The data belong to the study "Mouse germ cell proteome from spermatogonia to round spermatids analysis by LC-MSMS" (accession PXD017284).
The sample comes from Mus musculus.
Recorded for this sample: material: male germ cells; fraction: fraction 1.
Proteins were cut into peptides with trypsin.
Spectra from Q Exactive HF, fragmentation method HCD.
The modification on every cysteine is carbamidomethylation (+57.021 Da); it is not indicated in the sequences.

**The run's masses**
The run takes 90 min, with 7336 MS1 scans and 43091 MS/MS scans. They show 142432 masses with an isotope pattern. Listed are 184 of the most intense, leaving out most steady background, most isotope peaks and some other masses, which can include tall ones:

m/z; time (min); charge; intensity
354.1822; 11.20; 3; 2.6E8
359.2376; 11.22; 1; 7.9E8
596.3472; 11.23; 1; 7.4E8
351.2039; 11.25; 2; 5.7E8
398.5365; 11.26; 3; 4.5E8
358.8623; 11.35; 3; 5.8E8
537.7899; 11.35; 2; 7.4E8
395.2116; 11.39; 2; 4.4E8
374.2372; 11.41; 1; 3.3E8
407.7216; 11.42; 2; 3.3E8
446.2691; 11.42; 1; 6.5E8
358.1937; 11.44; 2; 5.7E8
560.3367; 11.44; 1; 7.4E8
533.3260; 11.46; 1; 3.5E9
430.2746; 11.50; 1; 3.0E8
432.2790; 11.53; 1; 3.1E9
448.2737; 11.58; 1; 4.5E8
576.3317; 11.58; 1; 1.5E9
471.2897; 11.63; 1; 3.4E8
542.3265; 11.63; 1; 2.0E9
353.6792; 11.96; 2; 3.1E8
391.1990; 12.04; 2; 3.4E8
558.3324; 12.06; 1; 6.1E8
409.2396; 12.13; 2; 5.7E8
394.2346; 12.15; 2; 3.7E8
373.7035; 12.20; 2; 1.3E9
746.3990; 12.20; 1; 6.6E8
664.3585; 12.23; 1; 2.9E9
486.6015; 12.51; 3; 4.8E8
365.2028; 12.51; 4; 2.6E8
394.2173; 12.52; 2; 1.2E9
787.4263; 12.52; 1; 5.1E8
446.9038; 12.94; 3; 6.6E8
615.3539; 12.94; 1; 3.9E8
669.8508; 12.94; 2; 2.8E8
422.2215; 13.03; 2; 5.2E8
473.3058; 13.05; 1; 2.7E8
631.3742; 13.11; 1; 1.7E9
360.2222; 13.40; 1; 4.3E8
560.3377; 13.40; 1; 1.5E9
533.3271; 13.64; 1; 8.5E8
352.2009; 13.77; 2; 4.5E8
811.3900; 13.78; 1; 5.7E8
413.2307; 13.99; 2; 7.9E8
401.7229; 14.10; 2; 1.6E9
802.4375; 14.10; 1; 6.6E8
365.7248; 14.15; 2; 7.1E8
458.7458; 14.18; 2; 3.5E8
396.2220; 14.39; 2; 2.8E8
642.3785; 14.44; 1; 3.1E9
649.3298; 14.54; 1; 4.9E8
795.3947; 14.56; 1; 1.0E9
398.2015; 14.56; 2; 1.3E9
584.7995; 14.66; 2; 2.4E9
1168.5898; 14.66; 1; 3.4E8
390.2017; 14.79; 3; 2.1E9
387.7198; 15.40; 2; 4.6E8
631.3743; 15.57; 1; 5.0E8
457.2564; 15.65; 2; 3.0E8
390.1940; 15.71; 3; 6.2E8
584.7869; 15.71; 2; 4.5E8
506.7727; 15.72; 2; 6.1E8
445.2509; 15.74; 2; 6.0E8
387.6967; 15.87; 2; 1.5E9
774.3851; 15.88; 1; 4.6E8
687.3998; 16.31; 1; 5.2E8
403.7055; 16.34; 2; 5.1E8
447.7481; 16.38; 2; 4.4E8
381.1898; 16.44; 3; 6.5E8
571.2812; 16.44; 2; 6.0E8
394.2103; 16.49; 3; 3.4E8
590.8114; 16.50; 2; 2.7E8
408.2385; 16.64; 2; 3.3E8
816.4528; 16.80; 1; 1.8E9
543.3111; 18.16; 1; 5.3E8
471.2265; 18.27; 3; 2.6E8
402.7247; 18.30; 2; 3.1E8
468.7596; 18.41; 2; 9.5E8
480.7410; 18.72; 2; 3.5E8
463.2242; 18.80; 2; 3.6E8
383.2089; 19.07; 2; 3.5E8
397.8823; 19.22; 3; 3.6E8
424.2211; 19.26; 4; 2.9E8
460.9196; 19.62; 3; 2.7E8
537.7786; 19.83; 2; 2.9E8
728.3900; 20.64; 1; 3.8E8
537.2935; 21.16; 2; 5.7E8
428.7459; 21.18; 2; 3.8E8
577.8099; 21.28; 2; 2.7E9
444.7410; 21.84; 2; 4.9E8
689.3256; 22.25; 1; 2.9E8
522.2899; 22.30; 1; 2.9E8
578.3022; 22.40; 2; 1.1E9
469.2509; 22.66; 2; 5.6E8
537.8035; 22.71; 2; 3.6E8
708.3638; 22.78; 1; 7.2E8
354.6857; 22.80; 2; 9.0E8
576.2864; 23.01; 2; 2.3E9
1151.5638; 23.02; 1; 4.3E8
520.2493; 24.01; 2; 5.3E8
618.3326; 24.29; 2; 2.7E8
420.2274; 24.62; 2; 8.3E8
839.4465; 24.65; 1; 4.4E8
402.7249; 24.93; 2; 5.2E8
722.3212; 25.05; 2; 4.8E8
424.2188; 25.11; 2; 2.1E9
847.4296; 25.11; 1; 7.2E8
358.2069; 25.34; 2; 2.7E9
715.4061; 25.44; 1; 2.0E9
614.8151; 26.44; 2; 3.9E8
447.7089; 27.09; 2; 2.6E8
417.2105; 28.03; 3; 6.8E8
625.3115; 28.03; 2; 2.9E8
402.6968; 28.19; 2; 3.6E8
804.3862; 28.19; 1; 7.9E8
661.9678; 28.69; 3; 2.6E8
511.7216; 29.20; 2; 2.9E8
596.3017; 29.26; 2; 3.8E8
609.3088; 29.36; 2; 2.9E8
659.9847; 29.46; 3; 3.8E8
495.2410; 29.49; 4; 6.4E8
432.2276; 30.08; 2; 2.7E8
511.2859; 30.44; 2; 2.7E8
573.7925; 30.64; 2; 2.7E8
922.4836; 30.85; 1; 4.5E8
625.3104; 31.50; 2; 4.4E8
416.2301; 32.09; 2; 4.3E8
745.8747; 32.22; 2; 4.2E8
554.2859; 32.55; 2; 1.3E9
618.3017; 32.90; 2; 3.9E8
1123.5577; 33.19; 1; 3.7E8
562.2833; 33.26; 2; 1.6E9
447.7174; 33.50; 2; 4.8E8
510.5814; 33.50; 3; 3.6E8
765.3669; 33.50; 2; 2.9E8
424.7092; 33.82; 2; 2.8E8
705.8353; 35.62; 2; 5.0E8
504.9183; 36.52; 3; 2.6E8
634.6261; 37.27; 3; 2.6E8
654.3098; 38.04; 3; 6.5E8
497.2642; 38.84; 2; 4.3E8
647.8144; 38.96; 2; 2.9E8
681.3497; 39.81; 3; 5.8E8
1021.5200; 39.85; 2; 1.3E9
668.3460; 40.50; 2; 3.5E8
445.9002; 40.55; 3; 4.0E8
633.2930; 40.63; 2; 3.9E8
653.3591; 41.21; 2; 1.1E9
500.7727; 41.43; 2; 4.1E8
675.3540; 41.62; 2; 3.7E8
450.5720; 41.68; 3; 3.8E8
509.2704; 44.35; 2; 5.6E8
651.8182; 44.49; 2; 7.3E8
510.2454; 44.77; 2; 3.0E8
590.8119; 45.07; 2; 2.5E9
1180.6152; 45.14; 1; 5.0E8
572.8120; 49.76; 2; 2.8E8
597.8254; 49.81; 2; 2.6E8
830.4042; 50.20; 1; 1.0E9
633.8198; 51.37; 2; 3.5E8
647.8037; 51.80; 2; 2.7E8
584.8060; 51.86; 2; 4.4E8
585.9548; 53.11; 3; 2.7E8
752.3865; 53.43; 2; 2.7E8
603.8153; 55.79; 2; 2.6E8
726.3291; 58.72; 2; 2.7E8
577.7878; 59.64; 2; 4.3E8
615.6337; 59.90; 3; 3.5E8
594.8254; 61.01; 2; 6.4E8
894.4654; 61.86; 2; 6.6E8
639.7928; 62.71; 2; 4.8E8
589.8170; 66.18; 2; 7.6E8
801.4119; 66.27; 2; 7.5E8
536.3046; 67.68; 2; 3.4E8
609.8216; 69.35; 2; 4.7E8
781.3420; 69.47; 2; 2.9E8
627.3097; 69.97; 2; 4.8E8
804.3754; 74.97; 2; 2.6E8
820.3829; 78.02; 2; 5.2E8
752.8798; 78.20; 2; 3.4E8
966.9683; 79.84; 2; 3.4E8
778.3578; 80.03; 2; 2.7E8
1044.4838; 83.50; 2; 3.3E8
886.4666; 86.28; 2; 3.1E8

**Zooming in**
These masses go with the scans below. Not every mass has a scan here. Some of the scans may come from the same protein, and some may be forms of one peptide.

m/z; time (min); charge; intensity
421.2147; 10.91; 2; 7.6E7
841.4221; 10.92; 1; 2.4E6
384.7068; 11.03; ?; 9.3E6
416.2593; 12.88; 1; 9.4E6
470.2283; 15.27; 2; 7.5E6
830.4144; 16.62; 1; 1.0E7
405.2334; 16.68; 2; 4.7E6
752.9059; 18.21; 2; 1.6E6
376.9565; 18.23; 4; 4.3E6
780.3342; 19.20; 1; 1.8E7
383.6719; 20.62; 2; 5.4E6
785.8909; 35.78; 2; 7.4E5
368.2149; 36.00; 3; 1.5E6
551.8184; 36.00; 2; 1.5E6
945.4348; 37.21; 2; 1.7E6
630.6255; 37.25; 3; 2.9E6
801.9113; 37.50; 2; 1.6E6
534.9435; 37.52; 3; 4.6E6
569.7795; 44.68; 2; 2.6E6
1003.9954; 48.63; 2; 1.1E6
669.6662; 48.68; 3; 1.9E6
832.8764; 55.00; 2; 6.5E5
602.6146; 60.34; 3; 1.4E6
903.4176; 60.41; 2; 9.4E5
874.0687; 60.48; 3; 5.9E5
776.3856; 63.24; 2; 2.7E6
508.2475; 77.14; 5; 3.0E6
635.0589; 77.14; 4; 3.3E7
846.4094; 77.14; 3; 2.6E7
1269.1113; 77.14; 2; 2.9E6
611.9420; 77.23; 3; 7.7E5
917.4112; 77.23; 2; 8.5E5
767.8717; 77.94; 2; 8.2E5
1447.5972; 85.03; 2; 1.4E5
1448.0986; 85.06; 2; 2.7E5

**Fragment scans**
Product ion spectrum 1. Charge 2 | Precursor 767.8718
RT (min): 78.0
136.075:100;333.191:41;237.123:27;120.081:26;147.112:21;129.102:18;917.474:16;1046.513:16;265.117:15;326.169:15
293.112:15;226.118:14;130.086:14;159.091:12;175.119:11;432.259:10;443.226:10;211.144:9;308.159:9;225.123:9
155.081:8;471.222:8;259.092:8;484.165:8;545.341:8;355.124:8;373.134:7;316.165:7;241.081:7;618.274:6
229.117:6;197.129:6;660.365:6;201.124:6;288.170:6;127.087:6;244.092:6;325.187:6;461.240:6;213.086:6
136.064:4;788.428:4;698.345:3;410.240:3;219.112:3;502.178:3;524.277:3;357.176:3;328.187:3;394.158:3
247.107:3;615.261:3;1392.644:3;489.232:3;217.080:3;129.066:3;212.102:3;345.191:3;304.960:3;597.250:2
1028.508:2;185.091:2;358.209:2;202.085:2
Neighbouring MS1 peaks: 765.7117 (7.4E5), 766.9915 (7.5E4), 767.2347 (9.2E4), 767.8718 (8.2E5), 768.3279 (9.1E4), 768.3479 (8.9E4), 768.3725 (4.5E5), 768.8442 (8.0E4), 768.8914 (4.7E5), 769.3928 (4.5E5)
Candidate: [-17.0265]-QLTYEEQDLVWK
Estimated confidence: 99%
Protein: Phosphatidylinositol 3-kinase catalytic subunit type 3 (Pik3c3, Q6PF93)
Annotated peaks:
* 147.11 = y1+
* 333.19 = y2+
* 432.26 = y3+
* 545.34 = y4+
* 660.37 = y5+
* 788.43 = y6+
* 917.47 = y7+
* 1046.51 = y8+
* 225.12 = b2+
* 326.17 = b3+
* 489.23 = b4+
* 618.27 = b5+
* 129.10 = y1-H2O+
* 130.09 = y1-NH3+
* 316.17 = y2-NH3+
* 1028.51 = y8-H2O+
* 308.16 = b3-H2O+
* 471.22 = b4-H2O+
* 197.13 = a2+
* 461.24 = a4+
* 201.12 = int. DL-CO
* 229.12 = int. DL
* 237.12 = int. TY-CO
* 241.08 = int. EE-H2O
* 244.09 = int. QD
* 247.11 = int. TY-H2O
* 259.09 = int. EE
* 265.12 = int. TY
* 293.11 = int. YE
* 328.19 = int. DLV
* 355.12 = int. EQD-H2O
* 357.18 = int. QDL
* 373.13 = int. EQD
* 394.16 = int. TYE
* 502.18 = int. EEQD
* 136.08 = Imm-Y
* 159.09 = Imm-W

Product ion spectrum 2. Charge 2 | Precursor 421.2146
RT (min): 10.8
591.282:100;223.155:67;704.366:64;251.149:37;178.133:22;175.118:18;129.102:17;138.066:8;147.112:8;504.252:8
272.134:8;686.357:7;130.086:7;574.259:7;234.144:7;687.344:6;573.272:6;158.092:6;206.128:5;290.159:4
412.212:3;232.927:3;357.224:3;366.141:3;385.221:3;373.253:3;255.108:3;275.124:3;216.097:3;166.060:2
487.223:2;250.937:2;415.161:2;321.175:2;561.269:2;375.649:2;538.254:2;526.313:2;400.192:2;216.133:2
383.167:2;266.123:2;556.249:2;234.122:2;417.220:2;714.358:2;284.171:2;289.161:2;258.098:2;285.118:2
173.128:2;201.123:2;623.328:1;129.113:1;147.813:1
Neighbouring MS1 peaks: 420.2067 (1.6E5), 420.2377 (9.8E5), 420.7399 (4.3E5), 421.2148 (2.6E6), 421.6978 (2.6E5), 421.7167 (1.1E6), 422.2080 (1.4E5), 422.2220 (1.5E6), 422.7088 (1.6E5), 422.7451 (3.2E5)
Candidate: HLSSQNR
Estimated confidence: 99%
Protein: Inosine-5'-monophosphate dehydrogenase 2 (Impdh2, P24547)
Annotated peaks:
* 175.12 = y1+
* 289.16 = y2+
* 417.22 = y3+
* 504.25 = y4+
* 591.28 = y5+
* 704.37 = y6+
* 251.15 = b2+
* 158.09 = y1-NH3+
* 272.13 = y2-NH3+
* 400.19 = y3-NH3+
* 487.22 = y4-NH3+
* 573.27 = y5-H2O+
* 574.26 = y5-NH3+
* 686.36 = y6-H2O+
* 687.34 = y6-NH3+
* 223.16 = a2+
* 412.21 = p-H2O++
* 173.13 = int. LS-CO
* 201.12 = int. LS
* 216.10 = int. SQ
* 129.11 = Imm-R

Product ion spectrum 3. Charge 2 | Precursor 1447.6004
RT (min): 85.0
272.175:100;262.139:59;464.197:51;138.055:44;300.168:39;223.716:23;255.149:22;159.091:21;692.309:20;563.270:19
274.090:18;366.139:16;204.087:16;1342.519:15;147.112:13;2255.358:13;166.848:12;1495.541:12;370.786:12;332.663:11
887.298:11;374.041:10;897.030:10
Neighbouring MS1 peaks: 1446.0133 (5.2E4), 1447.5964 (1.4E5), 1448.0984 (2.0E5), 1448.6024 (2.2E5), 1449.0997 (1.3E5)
Candidate: WILDTDTFNEWMNEEDYEVSDDK
Estimated confidence: 90%
Protein: SWI/SNF complex subunit SMARCC2 (Smarcc2, Q6PDG5)
Annotated peaks:
* 147.11 = y1+
* 262.14 = y2+
* 464.20 = y4+
* 563.27 = y5+
* 692.31 = y6+
* 1342.52 = y11+
* 300.17 = b2+
* 272.18 = a2+
* 159.09 = Imm-W

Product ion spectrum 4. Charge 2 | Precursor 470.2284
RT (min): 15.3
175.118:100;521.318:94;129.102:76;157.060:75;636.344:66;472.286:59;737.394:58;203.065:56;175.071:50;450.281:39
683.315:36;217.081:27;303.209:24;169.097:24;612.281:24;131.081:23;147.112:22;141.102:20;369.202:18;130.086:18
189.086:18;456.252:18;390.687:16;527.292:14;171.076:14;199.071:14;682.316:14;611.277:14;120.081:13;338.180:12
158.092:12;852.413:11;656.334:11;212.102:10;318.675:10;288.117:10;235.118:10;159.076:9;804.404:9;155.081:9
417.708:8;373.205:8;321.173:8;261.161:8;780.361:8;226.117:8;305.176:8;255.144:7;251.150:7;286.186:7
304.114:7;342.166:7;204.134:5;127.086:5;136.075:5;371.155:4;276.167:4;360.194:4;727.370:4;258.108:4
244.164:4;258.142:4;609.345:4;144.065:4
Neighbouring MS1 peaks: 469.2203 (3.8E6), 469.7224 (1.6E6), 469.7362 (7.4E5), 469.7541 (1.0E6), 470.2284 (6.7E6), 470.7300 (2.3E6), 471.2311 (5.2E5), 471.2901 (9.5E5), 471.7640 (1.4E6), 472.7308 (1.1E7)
Candidate: SDTDAFKR
Estimated confidence: 99%
Protein: Carnitine O-palmitoyltransferase 2, mitochondrial (Cpt2, P52825)
Annotated peaks:
* 175.12 = y1+
* 303.21 = y2+
* 450.28 = y3+
* 521.32 = y4+
* 261.16 = y4++
* 636.34 = y5+
* 318.68 = y5++
* 737.39 = y6+
* 369.20 = y6++
* 852.41 = y7+
* 203.07 = b2+
* 304.11 = b3+
* 158.09 = y1-NH3+
* 286.19 = y2-NH3+
* 360.19 = y6-H2O++
* 417.71 = y7-H2O++
* 175.07 = a2+
* 189.09 = int. DT-CO
* 199.07 = int. DT-H2O
* 217.08 = int. DT
* 288.12 = int. TDA
* 120.08 = Imm-F

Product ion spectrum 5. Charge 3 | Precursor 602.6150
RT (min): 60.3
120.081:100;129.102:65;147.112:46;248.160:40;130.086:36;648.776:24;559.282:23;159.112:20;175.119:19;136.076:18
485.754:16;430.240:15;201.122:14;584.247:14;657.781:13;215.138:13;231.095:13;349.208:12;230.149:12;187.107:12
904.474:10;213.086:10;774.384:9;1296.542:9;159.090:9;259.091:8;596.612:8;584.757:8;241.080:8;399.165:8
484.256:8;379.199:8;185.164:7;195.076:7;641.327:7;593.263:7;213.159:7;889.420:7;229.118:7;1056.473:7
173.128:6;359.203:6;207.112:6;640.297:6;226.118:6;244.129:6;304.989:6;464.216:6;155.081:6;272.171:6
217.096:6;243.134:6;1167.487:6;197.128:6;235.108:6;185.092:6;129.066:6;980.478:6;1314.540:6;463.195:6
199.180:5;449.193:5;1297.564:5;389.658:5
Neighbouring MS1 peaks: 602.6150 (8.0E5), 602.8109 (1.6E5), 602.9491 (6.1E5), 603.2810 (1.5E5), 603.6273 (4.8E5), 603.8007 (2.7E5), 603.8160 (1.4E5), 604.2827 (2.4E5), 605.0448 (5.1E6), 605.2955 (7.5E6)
Candidate: EEEHDRFLEEIMTK
Estimated confidence: 99%
Protein: Inosine-5'-monophosphate dehydrogenase 2 (Impdh2, P24547)
Annotated peaks:
* 147.11 = y1+
* 248.16 = y2+
* 379.20 = y3+
* 641.33 = y10++
* 774.38 = y12++
* 259.09 = b2+
* 1056.47 = b8+
* 593.26 = b9++
* 657.78 = b10++
* 129.10 = y1-H2O+
* 130.09 = y1-NH3+
* 230.15 = y2-H2O+
* 241.08 = b2-H2O+
* 389.66 = b6-H2O++
* 463.20 = b7-H2O++
* 1296.54 = b10-H2O+
* 648.78 = b10-H2O++
* 231.10 = a2+
* 596.61 = p-H2O+++
* 215.14 = int. LE-CO
* 243.13 = int. LE
* 120.08 = Imm-F

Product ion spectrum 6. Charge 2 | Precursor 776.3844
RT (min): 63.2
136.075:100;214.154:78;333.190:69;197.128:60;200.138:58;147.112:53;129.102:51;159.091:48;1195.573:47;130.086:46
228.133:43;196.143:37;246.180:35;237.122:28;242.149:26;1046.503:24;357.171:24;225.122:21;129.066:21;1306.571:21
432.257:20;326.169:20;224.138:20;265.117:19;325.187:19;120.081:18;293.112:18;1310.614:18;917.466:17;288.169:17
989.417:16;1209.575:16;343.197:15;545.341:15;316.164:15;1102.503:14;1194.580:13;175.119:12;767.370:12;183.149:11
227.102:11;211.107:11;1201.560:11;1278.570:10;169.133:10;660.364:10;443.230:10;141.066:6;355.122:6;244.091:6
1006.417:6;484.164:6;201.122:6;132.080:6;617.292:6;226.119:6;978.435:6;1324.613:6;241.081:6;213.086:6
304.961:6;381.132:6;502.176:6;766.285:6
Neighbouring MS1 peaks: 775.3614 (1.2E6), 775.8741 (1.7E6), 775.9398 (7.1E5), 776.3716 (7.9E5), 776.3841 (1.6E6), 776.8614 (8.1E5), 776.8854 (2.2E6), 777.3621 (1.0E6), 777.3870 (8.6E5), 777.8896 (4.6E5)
Against scan 1, this peptide measures about 17.03 Da heavier. The peaks in common include that scan's y1+, y2+, y3+, y4+, y5+, y7+ and y8+. Moved by the same mass: scan 1's b2+ to 242.15, b3+ to 343.20.
Candidate: QLTYEEQDLVWK
Estimated confidence: 99%
Protein: Phosphatidylinositol 3-kinase catalytic subunit type 3 (Pik3c3, Q6PF93)
Annotated peaks:
* 147.11 = y1+
* 333.19 = y2+
* 432.26 = y3+
* 545.34 = y4+
* 660.36 = y5+
* 917.47 = y7+
* 1046.50 = y8+
* 1209.58 = y9+
* 1310.61 = y10+
* 242.15 = b2+
* 343.20 = b3+
* 129.10 = y1-H2O+
* 130.09 = y1-NH3+
* 316.16 = y2-NH3+
* 224.14 = b2-H2O+
* 225.12 = b2-NH3+
* 325.19 = b3-H2O+
* 326.17 = b3-NH3+
* 617.29 = b5-H2O+
* 989.42 = b8-H2O+
* 1102.50 = b9-H2O+
* 1201.56 = b10-H2O+
* 214.15 = a2+
* 767.37 = p-H2O++
* 237.12 = int. TY-CO
* 244.09 = int. QD
* 265.12 = int. TY
* 293.11 = int. YE
* 502.18 = int. EEQD
* 136.08 = Imm-Y
* 159.09 = Imm-W

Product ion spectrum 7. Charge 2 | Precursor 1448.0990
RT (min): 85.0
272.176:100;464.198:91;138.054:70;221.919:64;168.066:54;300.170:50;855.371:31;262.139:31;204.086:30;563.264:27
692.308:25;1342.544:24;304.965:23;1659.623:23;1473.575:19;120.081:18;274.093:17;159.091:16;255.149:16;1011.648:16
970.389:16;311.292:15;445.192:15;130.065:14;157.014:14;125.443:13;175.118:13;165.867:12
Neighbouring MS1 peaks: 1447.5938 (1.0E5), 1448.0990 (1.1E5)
Candidate: WILDTDTFNEWMNEEDYEVSDDK selected as M+1
Estimated confidence: 90%
Protein: SWI/SNF complex subunit SMARCC2 (Smarcc2, Q6PDG5)
Annotated peaks:
* 262.14 = y2+
* 464.20 = y4+
* 563.26 = y5+
* 692.31 = y6+
* 855.37 = y7+
* 970.39 = y8+
* 1342.54 = y11+
* 1473.58 = y12+
* 1659.62 = y13+
* 300.17 = b2+
* 272.18 = a2+
* 445.19 = int. LDTD
* 120.08 = Imm-F
* 159.09 = Imm-W

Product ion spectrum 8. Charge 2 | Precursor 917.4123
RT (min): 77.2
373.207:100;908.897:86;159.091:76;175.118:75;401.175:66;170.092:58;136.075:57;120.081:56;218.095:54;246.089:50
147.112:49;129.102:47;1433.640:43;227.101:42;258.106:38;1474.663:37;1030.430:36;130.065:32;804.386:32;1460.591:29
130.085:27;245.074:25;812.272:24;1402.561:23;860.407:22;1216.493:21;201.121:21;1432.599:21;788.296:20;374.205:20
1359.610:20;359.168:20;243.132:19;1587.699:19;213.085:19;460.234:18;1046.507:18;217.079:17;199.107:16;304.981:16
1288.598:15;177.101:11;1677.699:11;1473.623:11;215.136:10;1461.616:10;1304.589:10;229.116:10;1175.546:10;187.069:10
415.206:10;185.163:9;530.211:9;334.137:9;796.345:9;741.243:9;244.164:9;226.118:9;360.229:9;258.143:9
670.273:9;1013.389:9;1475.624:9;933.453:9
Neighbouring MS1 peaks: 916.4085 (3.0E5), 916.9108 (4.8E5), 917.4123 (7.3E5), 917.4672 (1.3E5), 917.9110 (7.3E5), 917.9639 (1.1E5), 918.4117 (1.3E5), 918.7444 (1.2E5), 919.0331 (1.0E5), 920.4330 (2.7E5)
Candidate: REDEEEIEWWWAR
Estimated confidence: 99%
Protein: Apoptosis-stimulating of p53 protein 2 (Tp53bp2, Q8CG79)
Annotated peaks:
* 175.12 = y1+
* 804.39 = y5+
* 1046.51 = y7+
* 1175.55 = y8+
* 1304.59 = y9+
* 1433.64 = y10+
* 1677.70 = y12+
* 401.18 = b3+
* 530.21 = b4+
* 788.30 = b6+
* 1030.43 = b8+
* 1216.49 = b9+
* 1402.56 = b10+
* 415.21 = y3-NH3+
* 1013.39 = b8-NH3+
* 908.90 = p-NH3++
* 159.09 = Imm-W

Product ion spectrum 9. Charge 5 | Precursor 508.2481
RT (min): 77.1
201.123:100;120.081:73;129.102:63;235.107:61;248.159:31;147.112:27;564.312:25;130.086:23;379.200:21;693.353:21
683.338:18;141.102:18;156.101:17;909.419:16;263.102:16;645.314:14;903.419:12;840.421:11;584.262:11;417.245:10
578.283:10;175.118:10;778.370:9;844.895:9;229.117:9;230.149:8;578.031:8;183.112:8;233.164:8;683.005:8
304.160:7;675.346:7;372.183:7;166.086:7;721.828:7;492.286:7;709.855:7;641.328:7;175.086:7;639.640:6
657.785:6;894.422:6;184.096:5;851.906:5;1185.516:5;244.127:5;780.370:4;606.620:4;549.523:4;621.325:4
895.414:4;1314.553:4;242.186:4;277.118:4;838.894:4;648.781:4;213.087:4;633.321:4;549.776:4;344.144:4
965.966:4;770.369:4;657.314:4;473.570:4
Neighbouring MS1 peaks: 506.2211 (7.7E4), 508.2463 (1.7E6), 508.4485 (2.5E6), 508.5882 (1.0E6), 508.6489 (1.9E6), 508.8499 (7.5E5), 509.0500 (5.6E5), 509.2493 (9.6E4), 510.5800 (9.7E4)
Compared with scan 5, this peptide measures about 731.38 Da heavier. Shared peaks include that scan's y1+, y2+, y3+ and y10++.
Candidate: DIDFLKEEEHDRFLEEIMTK
Estimated confidence: 99%
Protein: Inosine-5'-monophosphate dehydrogenase 2 (Impdh2, P24547)
Annotated peaks:
* 147.11 = y1+
* 248.16 = y2+
* 379.20 = y3+
* 492.29 = y4+
* 621.33 = y5+
* 641.33 = y10++
* 709.86 = y11++
* 473.57 = y11+++
* 838.89 = y13++
* 903.42 = y14++
* 645.31 = y15+++
* 683.01 = y16+++
* 770.37 = y18+++
* 229.12 = b2+
* 344.14 = b3+
* 894.42 = b14++
* 639.64 = b15+++
* 129.10 = y1-H2O+
* 130.09 = y1-NH3+
* 230.15 = y2-H2O+
* 201.12 = a2+
* 235.11 = int. DF-CO
* 242.19 = int. LK
* 263.10 = int. DF
* 120.08 = Imm-F
* 683.34 = y16+++ M+1

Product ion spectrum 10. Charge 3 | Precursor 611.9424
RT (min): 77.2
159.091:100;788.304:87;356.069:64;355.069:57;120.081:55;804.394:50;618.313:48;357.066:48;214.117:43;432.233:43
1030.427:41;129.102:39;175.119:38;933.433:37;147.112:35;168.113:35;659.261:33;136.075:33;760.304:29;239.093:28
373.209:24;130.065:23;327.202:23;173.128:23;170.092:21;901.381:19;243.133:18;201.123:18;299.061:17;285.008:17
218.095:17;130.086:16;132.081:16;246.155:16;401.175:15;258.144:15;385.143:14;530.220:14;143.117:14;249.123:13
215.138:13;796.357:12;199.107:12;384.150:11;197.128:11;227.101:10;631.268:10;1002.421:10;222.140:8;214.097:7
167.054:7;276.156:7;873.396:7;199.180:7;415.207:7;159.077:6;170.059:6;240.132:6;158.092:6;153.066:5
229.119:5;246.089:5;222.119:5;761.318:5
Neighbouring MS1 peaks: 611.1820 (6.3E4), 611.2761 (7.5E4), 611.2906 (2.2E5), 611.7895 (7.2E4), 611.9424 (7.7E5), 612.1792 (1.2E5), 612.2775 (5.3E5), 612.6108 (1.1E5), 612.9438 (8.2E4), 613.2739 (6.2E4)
The same neutral mass as scan 8, in a different charge state and at about the same time. Recurring here: that scan's b3+, b4+, b6+, b8+, y1+ and y5+.
Candidate: REDEEEIEWWWAR
Estimated confidence: 99%
Protein: Apoptosis-stimulating of p53 protein 2 (Tp53bp2, Q8CG79)
Annotated peaks:
* 175.12 = y1+
* 246.16 = y2+
* 432.23 = y3+
* 618.31 = y4+
* 804.39 = y5+
* 933.43 = y6+
* 401.18 = b3+
* 530.22 = b4+
* 659.26 = b5+
* 788.30 = b6+
* 901.38 = b7+
* 1030.43 = b8+
* 158.09 = y1-NH3+
* 415.21 = y3-NH3+
* 384.15 = b3-NH3+
* 631.27 = a5+
* 760.30 = a6+
* 873.40 = a7+
* 159.09 = Imm-W

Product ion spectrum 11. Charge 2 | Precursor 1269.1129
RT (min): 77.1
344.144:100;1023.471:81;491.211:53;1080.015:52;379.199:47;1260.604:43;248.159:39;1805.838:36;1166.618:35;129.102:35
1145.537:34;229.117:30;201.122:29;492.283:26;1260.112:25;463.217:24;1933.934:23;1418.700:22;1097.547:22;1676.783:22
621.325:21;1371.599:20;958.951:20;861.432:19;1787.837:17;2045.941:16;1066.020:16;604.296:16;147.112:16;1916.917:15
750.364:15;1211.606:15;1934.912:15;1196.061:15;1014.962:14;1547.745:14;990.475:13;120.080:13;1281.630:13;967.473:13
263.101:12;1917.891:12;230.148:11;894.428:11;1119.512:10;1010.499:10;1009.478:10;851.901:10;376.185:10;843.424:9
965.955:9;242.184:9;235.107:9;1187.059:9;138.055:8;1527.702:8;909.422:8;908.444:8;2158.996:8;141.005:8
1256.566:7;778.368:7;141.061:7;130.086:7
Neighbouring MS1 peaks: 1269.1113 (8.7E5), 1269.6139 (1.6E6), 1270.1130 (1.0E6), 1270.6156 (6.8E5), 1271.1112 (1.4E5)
Same neutral mass as scan 9, in a different charge state and at about the same time. Recurring here: that scan's b2+, b3+, b14++, y1+, y2+, y3+, y4+ and y5+.
Candidate: DIDFLKEEEHDRFLEEIMTK
Estimated confidence: 99%
Protein: Inosine-5'-monophosphate dehydrogenase 2 (Impdh2, P24547)
Annotated peaks:
* 147.11 = y1+
* 248.16 = y2+
* 379.20 = y3+
* 492.28 = y4+
* 621.33 = y5+
* 750.36 = y6+
* 1166.62 = y9+
* 1418.70 = y11+
* 1547.75 = y12+
* 1676.78 = y13+
* 1805.84 = y14+
* 1933.93 = y15+
* 967.47 = y15++
* 1097.55 = y17++
* 1211.61 = y19++
* 229.12 = b2+
* 344.14 = b3+
* 491.21 = b4+
* 604.30 = b5+
* 861.43 = b7+
* 990.48 = b8+
* 1119.51 = b9+
* 1256.57 = b10+
* 1371.60 = b11+
* 1527.70 = b12+
* 1787.84 = b14+
* 894.43 = b14++
* 958.95 = b15++
* 2045.94 = b16+
* 1023.47 = b16++
* 1080.02 = b17++
* 1145.54 = b18++
* 1196.06 = b19++
* 129.10 = y1-H2O+
* 130.09 = y1-NH3+
* 230.15 = y2-H2O+
* 843.42 = b7-H2O+
* 1014.96 = b16-NH3++
* 1187.06 = b19-H2O++
* 201.12 = a2+
* 463.22 = a4+
* 1260.11 = p-H2O++
* 1260.60 = p-NH3++
* 235.11 = int. DF-CO
* 242.18 = int. LK
* 263.10 = int. DF
* 376.19 = int. IDF
* 120.08 = Imm-F

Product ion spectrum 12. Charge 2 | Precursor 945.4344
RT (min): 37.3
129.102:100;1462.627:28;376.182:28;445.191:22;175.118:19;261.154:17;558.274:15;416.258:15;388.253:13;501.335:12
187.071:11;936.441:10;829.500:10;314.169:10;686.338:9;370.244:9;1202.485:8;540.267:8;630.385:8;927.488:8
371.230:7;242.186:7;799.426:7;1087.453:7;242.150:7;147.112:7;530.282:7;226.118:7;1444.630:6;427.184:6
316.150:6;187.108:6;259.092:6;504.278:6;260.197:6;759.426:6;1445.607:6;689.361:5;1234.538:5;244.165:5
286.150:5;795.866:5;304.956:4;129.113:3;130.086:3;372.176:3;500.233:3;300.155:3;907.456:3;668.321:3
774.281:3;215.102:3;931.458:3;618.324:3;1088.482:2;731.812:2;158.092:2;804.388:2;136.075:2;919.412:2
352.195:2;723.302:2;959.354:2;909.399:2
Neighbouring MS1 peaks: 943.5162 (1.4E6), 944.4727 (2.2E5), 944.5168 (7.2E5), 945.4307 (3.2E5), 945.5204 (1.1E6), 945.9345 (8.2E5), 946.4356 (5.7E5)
Candidate: EGIKPMWEDDANKN[+0.9840]GGK
Estimated confidence: 99%
Protein: Eukaryotic translation initiation factor 4E type 2 (Eif4e2, Q8BMB3)
Annotated peaks:
* 147.11 = y1+
* 261.15 = y3+
* 376.18 = y4+
* 504.28 = y5+
* 618.32 = y6+
* 689.36 = y7+
* 804.39 = y8+
* 919.41 = y9+
* 1234.54 = y11+
* 1462.63 = y13+
* 731.81 = y13++
* 795.87 = y14++
* 187.07 = b2+
* 300.16 = b3+
* 129.10 = y1-H2O+
* 130.09 = y1-NH3+
* 187.11 = y2-NH3+
* 1444.63 = y13-H2O+
* 1445.61 = y13-NH3+
* 723.30 = y13-NH3++
* 936.44 = p-H2O++
* 774.28 = int. PMWEDD

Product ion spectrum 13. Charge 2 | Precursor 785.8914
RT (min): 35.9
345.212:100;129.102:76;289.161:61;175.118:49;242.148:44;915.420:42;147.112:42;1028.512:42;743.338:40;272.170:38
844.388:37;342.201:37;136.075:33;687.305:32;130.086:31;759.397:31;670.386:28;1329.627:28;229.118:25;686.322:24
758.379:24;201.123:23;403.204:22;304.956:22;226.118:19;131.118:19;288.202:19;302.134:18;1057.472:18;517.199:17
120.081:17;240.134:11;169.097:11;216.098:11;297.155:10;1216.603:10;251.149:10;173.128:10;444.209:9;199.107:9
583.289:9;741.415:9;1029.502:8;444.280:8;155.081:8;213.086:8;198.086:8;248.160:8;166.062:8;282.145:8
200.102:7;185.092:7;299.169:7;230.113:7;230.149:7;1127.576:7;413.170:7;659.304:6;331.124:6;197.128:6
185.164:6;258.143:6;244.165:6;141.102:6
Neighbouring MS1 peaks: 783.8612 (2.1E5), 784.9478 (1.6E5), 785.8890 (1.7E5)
Candidate: LQSDVLATGPAN[+0.9840]NNR
Estimated confidence: 70%
Alternatives: LQSDVLATGPANN[+0.9840]NR, probability 25%
Protein: DENN domain-containing protein 5B (Dennd5b, A2RSQ0)
Annotated peaks (top candidate):
* 175.12 = y1+
* 289.16 = y2+
* 403.20 = y3+
* 686.32 = y6+
* 743.34 = y7+
* 844.39 = y8+
* 915.42 = y9+
* 1028.51 = y10+
* 1127.58 = y11+
* 1329.63 = y13+
* 242.15 = b2+
* 444.21 = b4+
* 226.12 = int. GPA
* 230.11 = int. ATG
* 302.13 = int. SDV
* 331.12 = int. QSD

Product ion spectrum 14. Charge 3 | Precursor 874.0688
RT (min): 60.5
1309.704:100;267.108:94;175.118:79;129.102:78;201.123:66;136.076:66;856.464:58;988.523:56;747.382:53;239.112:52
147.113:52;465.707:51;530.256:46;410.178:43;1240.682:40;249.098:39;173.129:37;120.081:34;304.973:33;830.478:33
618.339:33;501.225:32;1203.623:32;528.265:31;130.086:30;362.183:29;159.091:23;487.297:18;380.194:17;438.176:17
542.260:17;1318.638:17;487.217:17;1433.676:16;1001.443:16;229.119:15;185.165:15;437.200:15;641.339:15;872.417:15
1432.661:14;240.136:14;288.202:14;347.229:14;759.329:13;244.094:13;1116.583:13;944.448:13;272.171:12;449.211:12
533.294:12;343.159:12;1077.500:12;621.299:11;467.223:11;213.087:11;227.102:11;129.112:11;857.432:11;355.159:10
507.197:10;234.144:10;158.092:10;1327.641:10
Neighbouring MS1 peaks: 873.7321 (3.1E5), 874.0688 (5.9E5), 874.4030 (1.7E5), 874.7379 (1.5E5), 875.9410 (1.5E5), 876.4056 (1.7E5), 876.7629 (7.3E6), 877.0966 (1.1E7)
Candidate: HEISPGHDGAWNDSQLQEMAQLR selected as M+1
Estimated confidence: 95%
Protein: Autophagy-related protein 16-1 (Atg16l1, Q8C0J2)
Annotated peaks:
* 175.12 = y1+
* 288.20 = y2+
* 487.30 = y4+
* 618.34 = y5+
* 747.38 = y6+
* 988.52 = y8+
* 1116.58 = y9+
* 1203.62 = y10+
* 1318.64 = y11+
* 267.11 = b2+
* 380.19 = b3+
* 467.22 = b4+
* 621.30 = b6+
* 437.20 = b8++
* 465.71 = b9++
* 1001.44 = b10+
* 501.23 = b10++
* 158.09 = y1-NH3+
* 857.43 = y7-H2O+
* 249.10 = b2-H2O+
* 362.18 = b3-H2O+
* 449.21 = b4-H2O+
* 239.11 = a2+
* 173.13 = int. IS-CO
* 201.12 = int. IS
* 244.09 = int. DGA
* 129.11 = Imm-R
* 159.09 = Imm-W

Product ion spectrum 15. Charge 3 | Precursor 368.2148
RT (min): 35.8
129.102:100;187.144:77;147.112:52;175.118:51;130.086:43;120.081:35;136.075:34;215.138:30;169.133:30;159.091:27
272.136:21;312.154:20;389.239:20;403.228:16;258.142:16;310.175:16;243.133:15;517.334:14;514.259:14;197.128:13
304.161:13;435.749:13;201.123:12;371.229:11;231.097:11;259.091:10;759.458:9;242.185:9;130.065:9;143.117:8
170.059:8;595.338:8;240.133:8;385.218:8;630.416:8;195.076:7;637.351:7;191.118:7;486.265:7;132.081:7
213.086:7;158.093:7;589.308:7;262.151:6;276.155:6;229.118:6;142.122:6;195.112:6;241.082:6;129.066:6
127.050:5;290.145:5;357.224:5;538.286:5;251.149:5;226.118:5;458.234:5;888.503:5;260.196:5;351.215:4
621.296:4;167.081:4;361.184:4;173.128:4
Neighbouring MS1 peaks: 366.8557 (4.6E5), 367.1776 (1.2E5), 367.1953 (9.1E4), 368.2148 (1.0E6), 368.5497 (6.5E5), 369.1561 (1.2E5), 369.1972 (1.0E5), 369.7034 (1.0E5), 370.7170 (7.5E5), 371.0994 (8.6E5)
Candidate: TLEEIKLEK
Estimated confidence: 99%
Protein: Zinc finger CCCH domain-containing protein 11A (Zc3h11a, Q6NZF1)
Annotated peaks:
* 147.11 = y1+
* 276.16 = y2+
* 389.24 = y3+
* 517.33 = y4+
* 630.42 = y5+
* 759.46 = y6+
* 888.50 = y7+
* 215.14 = b2+
* 129.10 = y1-H2O+
* 130.09 = y1-NH3+
* 258.14 = y2-H2O+
* 371.23 = y3-H2O+
* 435.75 = y7-H2O++
* 197.13 = b2-H2O+
* 187.14 = a2+

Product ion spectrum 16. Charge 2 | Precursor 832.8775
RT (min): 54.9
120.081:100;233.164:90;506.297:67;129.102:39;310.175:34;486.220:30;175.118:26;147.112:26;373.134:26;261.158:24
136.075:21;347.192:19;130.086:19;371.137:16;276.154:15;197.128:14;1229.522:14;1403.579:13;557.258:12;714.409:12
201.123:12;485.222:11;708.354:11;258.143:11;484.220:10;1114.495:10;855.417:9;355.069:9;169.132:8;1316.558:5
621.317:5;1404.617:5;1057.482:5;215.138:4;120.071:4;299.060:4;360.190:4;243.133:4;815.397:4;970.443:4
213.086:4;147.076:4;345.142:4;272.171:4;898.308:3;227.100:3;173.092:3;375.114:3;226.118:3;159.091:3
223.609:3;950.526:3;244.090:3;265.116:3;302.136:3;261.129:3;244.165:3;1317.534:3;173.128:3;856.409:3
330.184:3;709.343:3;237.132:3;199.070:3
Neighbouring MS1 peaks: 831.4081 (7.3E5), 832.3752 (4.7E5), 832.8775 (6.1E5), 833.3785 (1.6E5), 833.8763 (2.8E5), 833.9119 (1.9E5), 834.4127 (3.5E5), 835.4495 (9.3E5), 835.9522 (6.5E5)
Candidate: unknown

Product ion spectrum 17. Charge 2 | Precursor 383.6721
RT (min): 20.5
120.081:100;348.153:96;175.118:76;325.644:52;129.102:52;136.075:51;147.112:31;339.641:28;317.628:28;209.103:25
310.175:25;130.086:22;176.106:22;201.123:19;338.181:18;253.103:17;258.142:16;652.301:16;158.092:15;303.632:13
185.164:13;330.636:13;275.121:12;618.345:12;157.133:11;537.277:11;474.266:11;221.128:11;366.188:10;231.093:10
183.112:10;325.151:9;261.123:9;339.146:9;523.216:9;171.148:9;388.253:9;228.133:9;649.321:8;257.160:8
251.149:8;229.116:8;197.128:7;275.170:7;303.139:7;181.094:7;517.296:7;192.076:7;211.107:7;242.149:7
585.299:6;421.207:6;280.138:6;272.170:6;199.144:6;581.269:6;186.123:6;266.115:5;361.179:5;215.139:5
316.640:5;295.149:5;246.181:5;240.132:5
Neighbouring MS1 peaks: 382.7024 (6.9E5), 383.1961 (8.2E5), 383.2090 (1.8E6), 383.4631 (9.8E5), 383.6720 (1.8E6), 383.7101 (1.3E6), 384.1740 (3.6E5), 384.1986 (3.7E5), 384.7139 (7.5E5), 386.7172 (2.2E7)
Candidate: GQMTSDK
Estimated confidence: 25%
Alternatives: other, probability 75%
Protein: Potassium voltage-gated channel subfamily KQT member 5 (Kcnq5, Q9JK45), if the peptide is right
Annotated peaks:
* 147.11 = y1+
* 581.27 = y5+
* 129.10 = y1-H2O+
* 130.09 = y1-NH3+
* 158.09 = a2+

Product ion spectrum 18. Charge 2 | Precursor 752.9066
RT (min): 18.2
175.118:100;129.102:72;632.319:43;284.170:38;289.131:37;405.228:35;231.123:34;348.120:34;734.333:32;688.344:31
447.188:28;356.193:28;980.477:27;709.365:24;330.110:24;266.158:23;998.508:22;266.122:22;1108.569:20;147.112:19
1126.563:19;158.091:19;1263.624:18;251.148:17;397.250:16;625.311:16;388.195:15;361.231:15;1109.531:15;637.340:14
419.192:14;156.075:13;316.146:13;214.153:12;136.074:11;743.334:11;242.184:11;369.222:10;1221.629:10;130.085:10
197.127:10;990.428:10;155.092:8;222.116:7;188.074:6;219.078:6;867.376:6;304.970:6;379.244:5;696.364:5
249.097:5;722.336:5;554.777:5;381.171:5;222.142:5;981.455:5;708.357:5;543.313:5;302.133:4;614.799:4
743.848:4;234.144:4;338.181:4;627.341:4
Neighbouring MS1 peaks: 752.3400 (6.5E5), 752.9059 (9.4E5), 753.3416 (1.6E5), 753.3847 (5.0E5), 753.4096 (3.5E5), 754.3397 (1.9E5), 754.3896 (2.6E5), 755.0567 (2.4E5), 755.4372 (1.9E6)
Candidate: IKHQEELTELHK
Estimated confidence: 99%
Protein: Autophagy-related protein 16-1 (Atg16l1, Q8C0J2)
Annotated peaks:
* 147.11 = y1+
* 284.17 = y2+
* 397.25 = y3+
* 627.34 = y5+
* 998.51 = y8+
* 1126.56 = y9+
* 1263.62 = y10+
* 632.32 = y10++
* 696.36 = y11++
* 242.18 = b2+
* 379.24 = b3+
* 1108.57 = b9+
* 554.78 = b9++
* 1221.63 = b10+
* 129.10 = y1-H2O+
* 130.09 = y1-NH3+
* 266.16 = y2-H2O+
* 1109.53 = y9-NH3+
* 361.23 = b3-H2O+

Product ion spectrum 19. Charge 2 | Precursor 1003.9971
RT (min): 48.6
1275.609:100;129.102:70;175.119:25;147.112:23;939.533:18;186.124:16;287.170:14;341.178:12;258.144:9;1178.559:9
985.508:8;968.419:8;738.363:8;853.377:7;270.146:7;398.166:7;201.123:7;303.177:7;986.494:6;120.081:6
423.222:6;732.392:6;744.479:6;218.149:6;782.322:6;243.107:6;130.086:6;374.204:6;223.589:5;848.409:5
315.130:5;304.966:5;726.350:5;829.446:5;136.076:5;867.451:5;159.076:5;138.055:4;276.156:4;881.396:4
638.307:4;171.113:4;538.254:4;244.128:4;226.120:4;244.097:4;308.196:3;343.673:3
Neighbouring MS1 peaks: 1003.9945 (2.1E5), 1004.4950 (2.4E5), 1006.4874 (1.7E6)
Candidate: LSSASTGKPPLSVEDDFEK
Estimated confidence: 99%
Protein: Zinc finger CCCH domain-containing protein 11A (Zc3h11a, Q6NZF1)
Annotated peaks:
* 147.11 = y1+
* 276.16 = y2+
* 423.22 = y3+
* 538.25 = y4+
* 782.32 = y6+
* 881.40 = y7+
* 968.42 = y8+
* 1178.56 = y10+
* 1275.61 = y11+
* 638.31 = y11++
* 201.12 = b2+
* 732.39 = b8+
* 829.45 = b9+
* 129.10 = y1-H2O+
* 130.09 = y1-NH3+
* 258.14 = y2-H2O+
* 270.15 = b3-H2O+
* 341.18 = b4-H2O+
* 159.08 = int. SA
* 186.12 = int. GK
* 287.17 = int. TGK
* 308.20 = int. PPL
* 374.20 = int. STGK
* 120.08 = Imm-F

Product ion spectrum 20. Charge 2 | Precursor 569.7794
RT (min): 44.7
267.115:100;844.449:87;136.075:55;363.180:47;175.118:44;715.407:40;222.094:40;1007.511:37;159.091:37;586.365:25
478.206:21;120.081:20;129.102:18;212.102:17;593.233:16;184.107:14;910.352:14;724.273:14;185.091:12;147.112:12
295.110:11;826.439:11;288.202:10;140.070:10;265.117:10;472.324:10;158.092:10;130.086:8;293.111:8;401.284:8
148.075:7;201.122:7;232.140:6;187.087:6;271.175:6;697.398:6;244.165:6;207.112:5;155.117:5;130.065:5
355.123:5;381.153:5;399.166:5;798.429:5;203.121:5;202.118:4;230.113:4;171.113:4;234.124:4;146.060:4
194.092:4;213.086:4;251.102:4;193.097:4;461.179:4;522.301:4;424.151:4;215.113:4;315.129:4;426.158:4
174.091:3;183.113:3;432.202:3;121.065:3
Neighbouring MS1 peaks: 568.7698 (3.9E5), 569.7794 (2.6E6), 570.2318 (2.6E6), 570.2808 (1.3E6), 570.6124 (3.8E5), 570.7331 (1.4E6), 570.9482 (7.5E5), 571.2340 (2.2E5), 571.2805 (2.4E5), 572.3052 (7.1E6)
Candidate: MYEENALLR
Estimated confidence: 99%
Protein: DENN domain-containing protein 5B (Dennd5b, A2RSQ0)
Annotated peaks:
* 175.12 = y1+
* 288.20 = y2+
* 401.28 = y3+
* 472.32 = y4+
* 586.37 = y5+
* 715.41 = y6+
* 844.45 = y7+
* 1007.51 = y8+
* 295.11 = b2+
* 424.15 = b3+
* 158.09 = y1-NH3+
* 271.18 = y2-NH3+
* 697.40 = y6-H2O+
* 826.44 = y7-H2O+
* 267.12 = a2+
* 265.12 = int. YE-CO
* 293.11 = int. YE
* 315.13 = int. ENA
* 136.08 = Imm-Y

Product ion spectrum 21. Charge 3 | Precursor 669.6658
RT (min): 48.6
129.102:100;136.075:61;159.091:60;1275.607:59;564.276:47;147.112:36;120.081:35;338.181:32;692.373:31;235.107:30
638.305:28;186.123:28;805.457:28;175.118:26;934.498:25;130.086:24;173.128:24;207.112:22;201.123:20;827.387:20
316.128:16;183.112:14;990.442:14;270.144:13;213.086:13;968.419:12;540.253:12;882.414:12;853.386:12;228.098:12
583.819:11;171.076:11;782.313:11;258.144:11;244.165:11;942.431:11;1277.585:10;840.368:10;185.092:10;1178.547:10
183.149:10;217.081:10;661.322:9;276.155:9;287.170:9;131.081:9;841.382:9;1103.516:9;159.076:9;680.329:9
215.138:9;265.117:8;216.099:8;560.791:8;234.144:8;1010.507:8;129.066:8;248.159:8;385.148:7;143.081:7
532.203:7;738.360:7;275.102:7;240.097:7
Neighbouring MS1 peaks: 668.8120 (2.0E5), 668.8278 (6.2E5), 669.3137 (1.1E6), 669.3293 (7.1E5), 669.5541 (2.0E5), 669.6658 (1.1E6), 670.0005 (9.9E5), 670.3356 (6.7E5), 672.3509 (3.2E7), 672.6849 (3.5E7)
Same neutral mass as scan 19, at another charge and at about the same time. Shared peaks include that scan's b2+, y1+, y2+, y6+, y8+, y10+, y11+ and y11++.
Candidate: LSSASTGKPPLSVEDDFEK
Estimated confidence: 90%
Protein: Zinc finger CCCH domain-containing protein 11A (Zc3h11a, Q6NZF1)
Annotated peaks:
* 147.11 = y1+
* 276.16 = y2+
* 782.31 = y6+
* 968.42 = y8+
* 1178.55 = y10+
* 1275.61 = y11+
* 638.31 = y11++
* 201.12 = b2+
* 129.10 = y1-H2O+
* 130.09 = y1-NH3+
* 258.14 = y2-H2O+
* 183.11 = b2-H2O+
* 270.14 = b3-H2O+
* 173.13 = a2+
* 287.17 = int. TGK
* 120.08 = Imm-F

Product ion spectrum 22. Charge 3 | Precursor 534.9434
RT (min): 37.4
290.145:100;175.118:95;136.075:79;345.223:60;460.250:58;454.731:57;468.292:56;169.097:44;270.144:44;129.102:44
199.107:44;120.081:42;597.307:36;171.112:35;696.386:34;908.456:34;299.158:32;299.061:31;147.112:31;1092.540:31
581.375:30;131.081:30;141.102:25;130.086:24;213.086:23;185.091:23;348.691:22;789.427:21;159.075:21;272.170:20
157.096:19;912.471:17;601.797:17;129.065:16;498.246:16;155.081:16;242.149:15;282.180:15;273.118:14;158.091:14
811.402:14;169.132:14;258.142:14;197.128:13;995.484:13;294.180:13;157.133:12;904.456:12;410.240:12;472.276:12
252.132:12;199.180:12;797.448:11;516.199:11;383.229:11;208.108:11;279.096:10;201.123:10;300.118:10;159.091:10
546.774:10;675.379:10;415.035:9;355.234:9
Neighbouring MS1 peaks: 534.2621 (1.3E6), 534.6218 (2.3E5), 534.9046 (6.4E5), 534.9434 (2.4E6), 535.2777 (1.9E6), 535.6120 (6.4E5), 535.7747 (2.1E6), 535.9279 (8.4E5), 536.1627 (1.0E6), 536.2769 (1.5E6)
Candidate: TPALQPSPDVHN[+0.9840]GLR
Estimated confidence: 99%
Protein: Zinc finger CCCH domain-containing protein 11A (Zc3h11a, Q6NZF1)
Annotated peaks:
* 175.12 = y1+
* 345.22 = y3+
* 460.25 = y4+
* 597.31 = y5+
* 299.16 = y5++
* 348.69 = y6++
* 811.40 = y7+
* 908.46 = y8+
* 454.73 = y8++
* 995.48 = y9+
* 498.25 = y9++
* 1092.54 = y10+
* 546.77 = y10++
* 199.11 = b2+
* 270.14 = b3+
* 383.23 = b4+
* 158.09 = y1-NH3+
* 601.80 = y11-H2O++
* 252.13 = b3-H2O+
* 171.11 = a2+
* 242.15 = a3+
* 355.23 = a4+
* 141.10 = int. PA-CO
* 157.10 = int. PS-CO
* 169.10 = int. PA
* 185.09 = int. PS
* 213.09 = int. PD
* 282.18 = int. PAL
* 300.12 = int. SPD
* 410.24 = int. PALQ

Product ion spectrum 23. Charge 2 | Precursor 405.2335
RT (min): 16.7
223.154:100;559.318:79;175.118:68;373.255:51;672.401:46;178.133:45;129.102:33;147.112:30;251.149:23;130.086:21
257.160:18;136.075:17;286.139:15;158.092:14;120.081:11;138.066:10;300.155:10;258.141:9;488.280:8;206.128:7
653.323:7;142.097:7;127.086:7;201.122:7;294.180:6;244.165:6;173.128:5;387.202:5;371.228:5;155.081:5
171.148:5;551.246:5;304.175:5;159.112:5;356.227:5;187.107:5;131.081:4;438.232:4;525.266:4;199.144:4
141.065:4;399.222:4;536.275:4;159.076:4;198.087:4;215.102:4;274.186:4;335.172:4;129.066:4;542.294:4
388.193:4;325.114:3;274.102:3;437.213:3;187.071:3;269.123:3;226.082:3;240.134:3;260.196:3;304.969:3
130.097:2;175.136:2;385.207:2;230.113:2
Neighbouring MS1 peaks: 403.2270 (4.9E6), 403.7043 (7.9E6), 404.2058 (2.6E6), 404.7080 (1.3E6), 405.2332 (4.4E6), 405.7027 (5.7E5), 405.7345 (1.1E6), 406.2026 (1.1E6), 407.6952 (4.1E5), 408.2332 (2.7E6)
Candidate: HIADVVR
Estimated confidence: 99%
Protein: Ras-related protein Rab-34 (Rab34, Q64008)
Annotated peaks:
* 175.12 = y1+
* 274.19 = y2+
* 373.26 = y3+
* 488.28 = y4+
* 559.32 = y5+
* 672.40 = y6+
* 251.15 = b2+
* 437.21 = b4+
* 536.28 = b5+
* 158.09 = y1-NH3+
* 257.16 = y2-NH3+
* 356.23 = y3-NH3+
* 542.29 = y5-NH3+
* 304.18 = b3-H2O+
* 223.15 = a2+
* 159.08 = int. AD-CO
* 171.15 = int. VV-CO
* 187.07 = int. AD
* 187.11 = int. DV-CO
* 199.14 = int. VV
* 215.10 = int. DV
* 286.14 = int. ADV
* 300.16 = int. IAD
* 385.21 = int. ADVV
* 399.22 = int. IADV

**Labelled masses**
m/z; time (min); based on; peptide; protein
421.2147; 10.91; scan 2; HLSSQNR; Impdh2
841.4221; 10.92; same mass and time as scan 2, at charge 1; HLSSQNR; Impdh2
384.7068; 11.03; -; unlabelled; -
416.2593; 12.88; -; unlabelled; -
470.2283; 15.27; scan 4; SDTDAFKR; Cpt2
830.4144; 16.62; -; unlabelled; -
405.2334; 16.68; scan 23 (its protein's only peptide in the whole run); HIADVVR; Rab34 (rests on one peptide)
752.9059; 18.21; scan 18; IKHQEELTELHK; Atg16l1
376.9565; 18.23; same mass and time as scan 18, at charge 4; IKHQEELTELHK; Atg16l1
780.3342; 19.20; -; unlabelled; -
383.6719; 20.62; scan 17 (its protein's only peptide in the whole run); GQMTSDK (only a guess); Kcnq5, if the peptide is right (rests on one peptide)
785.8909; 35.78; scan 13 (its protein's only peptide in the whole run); LQSDVLATGPAN[+0.9840]NNR (site uncertain); Dennd5b (rests on one peptide)
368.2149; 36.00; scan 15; TLEEIKLEK; Zc3h11a
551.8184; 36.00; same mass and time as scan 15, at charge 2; TLEEIKLEK; Zc3h11a
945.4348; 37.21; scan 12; EGIKPMWEDDANKN[+0.9840]GGK; Eif4e2
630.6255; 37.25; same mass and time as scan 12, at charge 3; EGIKPMWEDDANKN[+0.9840]GGK; Eif4e2
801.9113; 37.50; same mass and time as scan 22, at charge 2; TPALQPSPDVHN[+0.9840]GLR; Zc3h11a
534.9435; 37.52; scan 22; TPALQPSPDVHN[+0.9840]GLR; Zc3h11a
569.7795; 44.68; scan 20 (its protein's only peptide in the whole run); MYEENALLR; Dennd5b (rests on one peptide)
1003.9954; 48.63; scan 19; LSSASTGKPPLSVEDDFEK; Zc3h11a
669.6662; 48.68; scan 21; LSSASTGKPPLSVEDDFEK; Zc3h11a
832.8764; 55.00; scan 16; unlabelled; -
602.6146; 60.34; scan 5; EEEHDRFLEEIMTK; Impdh2
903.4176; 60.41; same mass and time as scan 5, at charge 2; EEEHDRFLEEIMTK; Impdh2
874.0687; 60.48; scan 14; HEISPGHDGAWNDSQLQEMAQLR selected as M+1; Atg16l1
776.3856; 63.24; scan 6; QLTYEEQDLVWK; Pik3c3
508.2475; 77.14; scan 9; DIDFLKEEEHDRFLEEIMTK; Impdh2
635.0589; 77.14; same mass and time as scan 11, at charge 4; DIDFLKEEEHDRFLEEIMTK; Impdh2
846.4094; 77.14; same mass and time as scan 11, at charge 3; DIDFLKEEEHDRFLEEIMTK; Impdh2
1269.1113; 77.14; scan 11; DIDFLKEEEHDRFLEEIMTK; Impdh2
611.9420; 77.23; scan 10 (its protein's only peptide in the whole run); REDEEEIEWWWAR; Tp53bp2 (rests on one peptide)
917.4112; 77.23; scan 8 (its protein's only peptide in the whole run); REDEEEIEWWWAR; Tp53bp2 (rests on one peptide)
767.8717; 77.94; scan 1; [-17.0265]-QLTYEEQDLVWK; Pik3c3
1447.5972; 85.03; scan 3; WILDTDTFNEWMNEEDYEVSDDK; Smarcc2
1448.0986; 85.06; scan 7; WILDTDTFNEWMNEEDYEVSDDK selected as M+1; Smarcc2

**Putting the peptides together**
- Scans 2, 5, 9 and 11: 3 peptides of Inosine-5'-monophosphate dehydrogenase 2 (Impdh2, P24547). These scans cover residues 162-181 and 423-429 of its 514 residues.
- Scans 13 and 20: 2 peptides of DENN domain-containing protein 5B (Dennd5b, A2RSQ0). These scans cover residues 658-672 and 1234-1242 of its 1274 residues.
- Scans 14 and 18: 2 peptides of Autophagy-related protein 16-1 (Atg16l1, Q8C0J2). These scans cover residues 67-101 of its 607 residues.
- Scans 15, 19, 21 and 22: 3 peptides of Zinc finger CCCH domain-containing protein 11A (Zc3h11a, Q6NZF1). These scans cover residues 179-193, 449-457 and 739-757 of its 792 residues.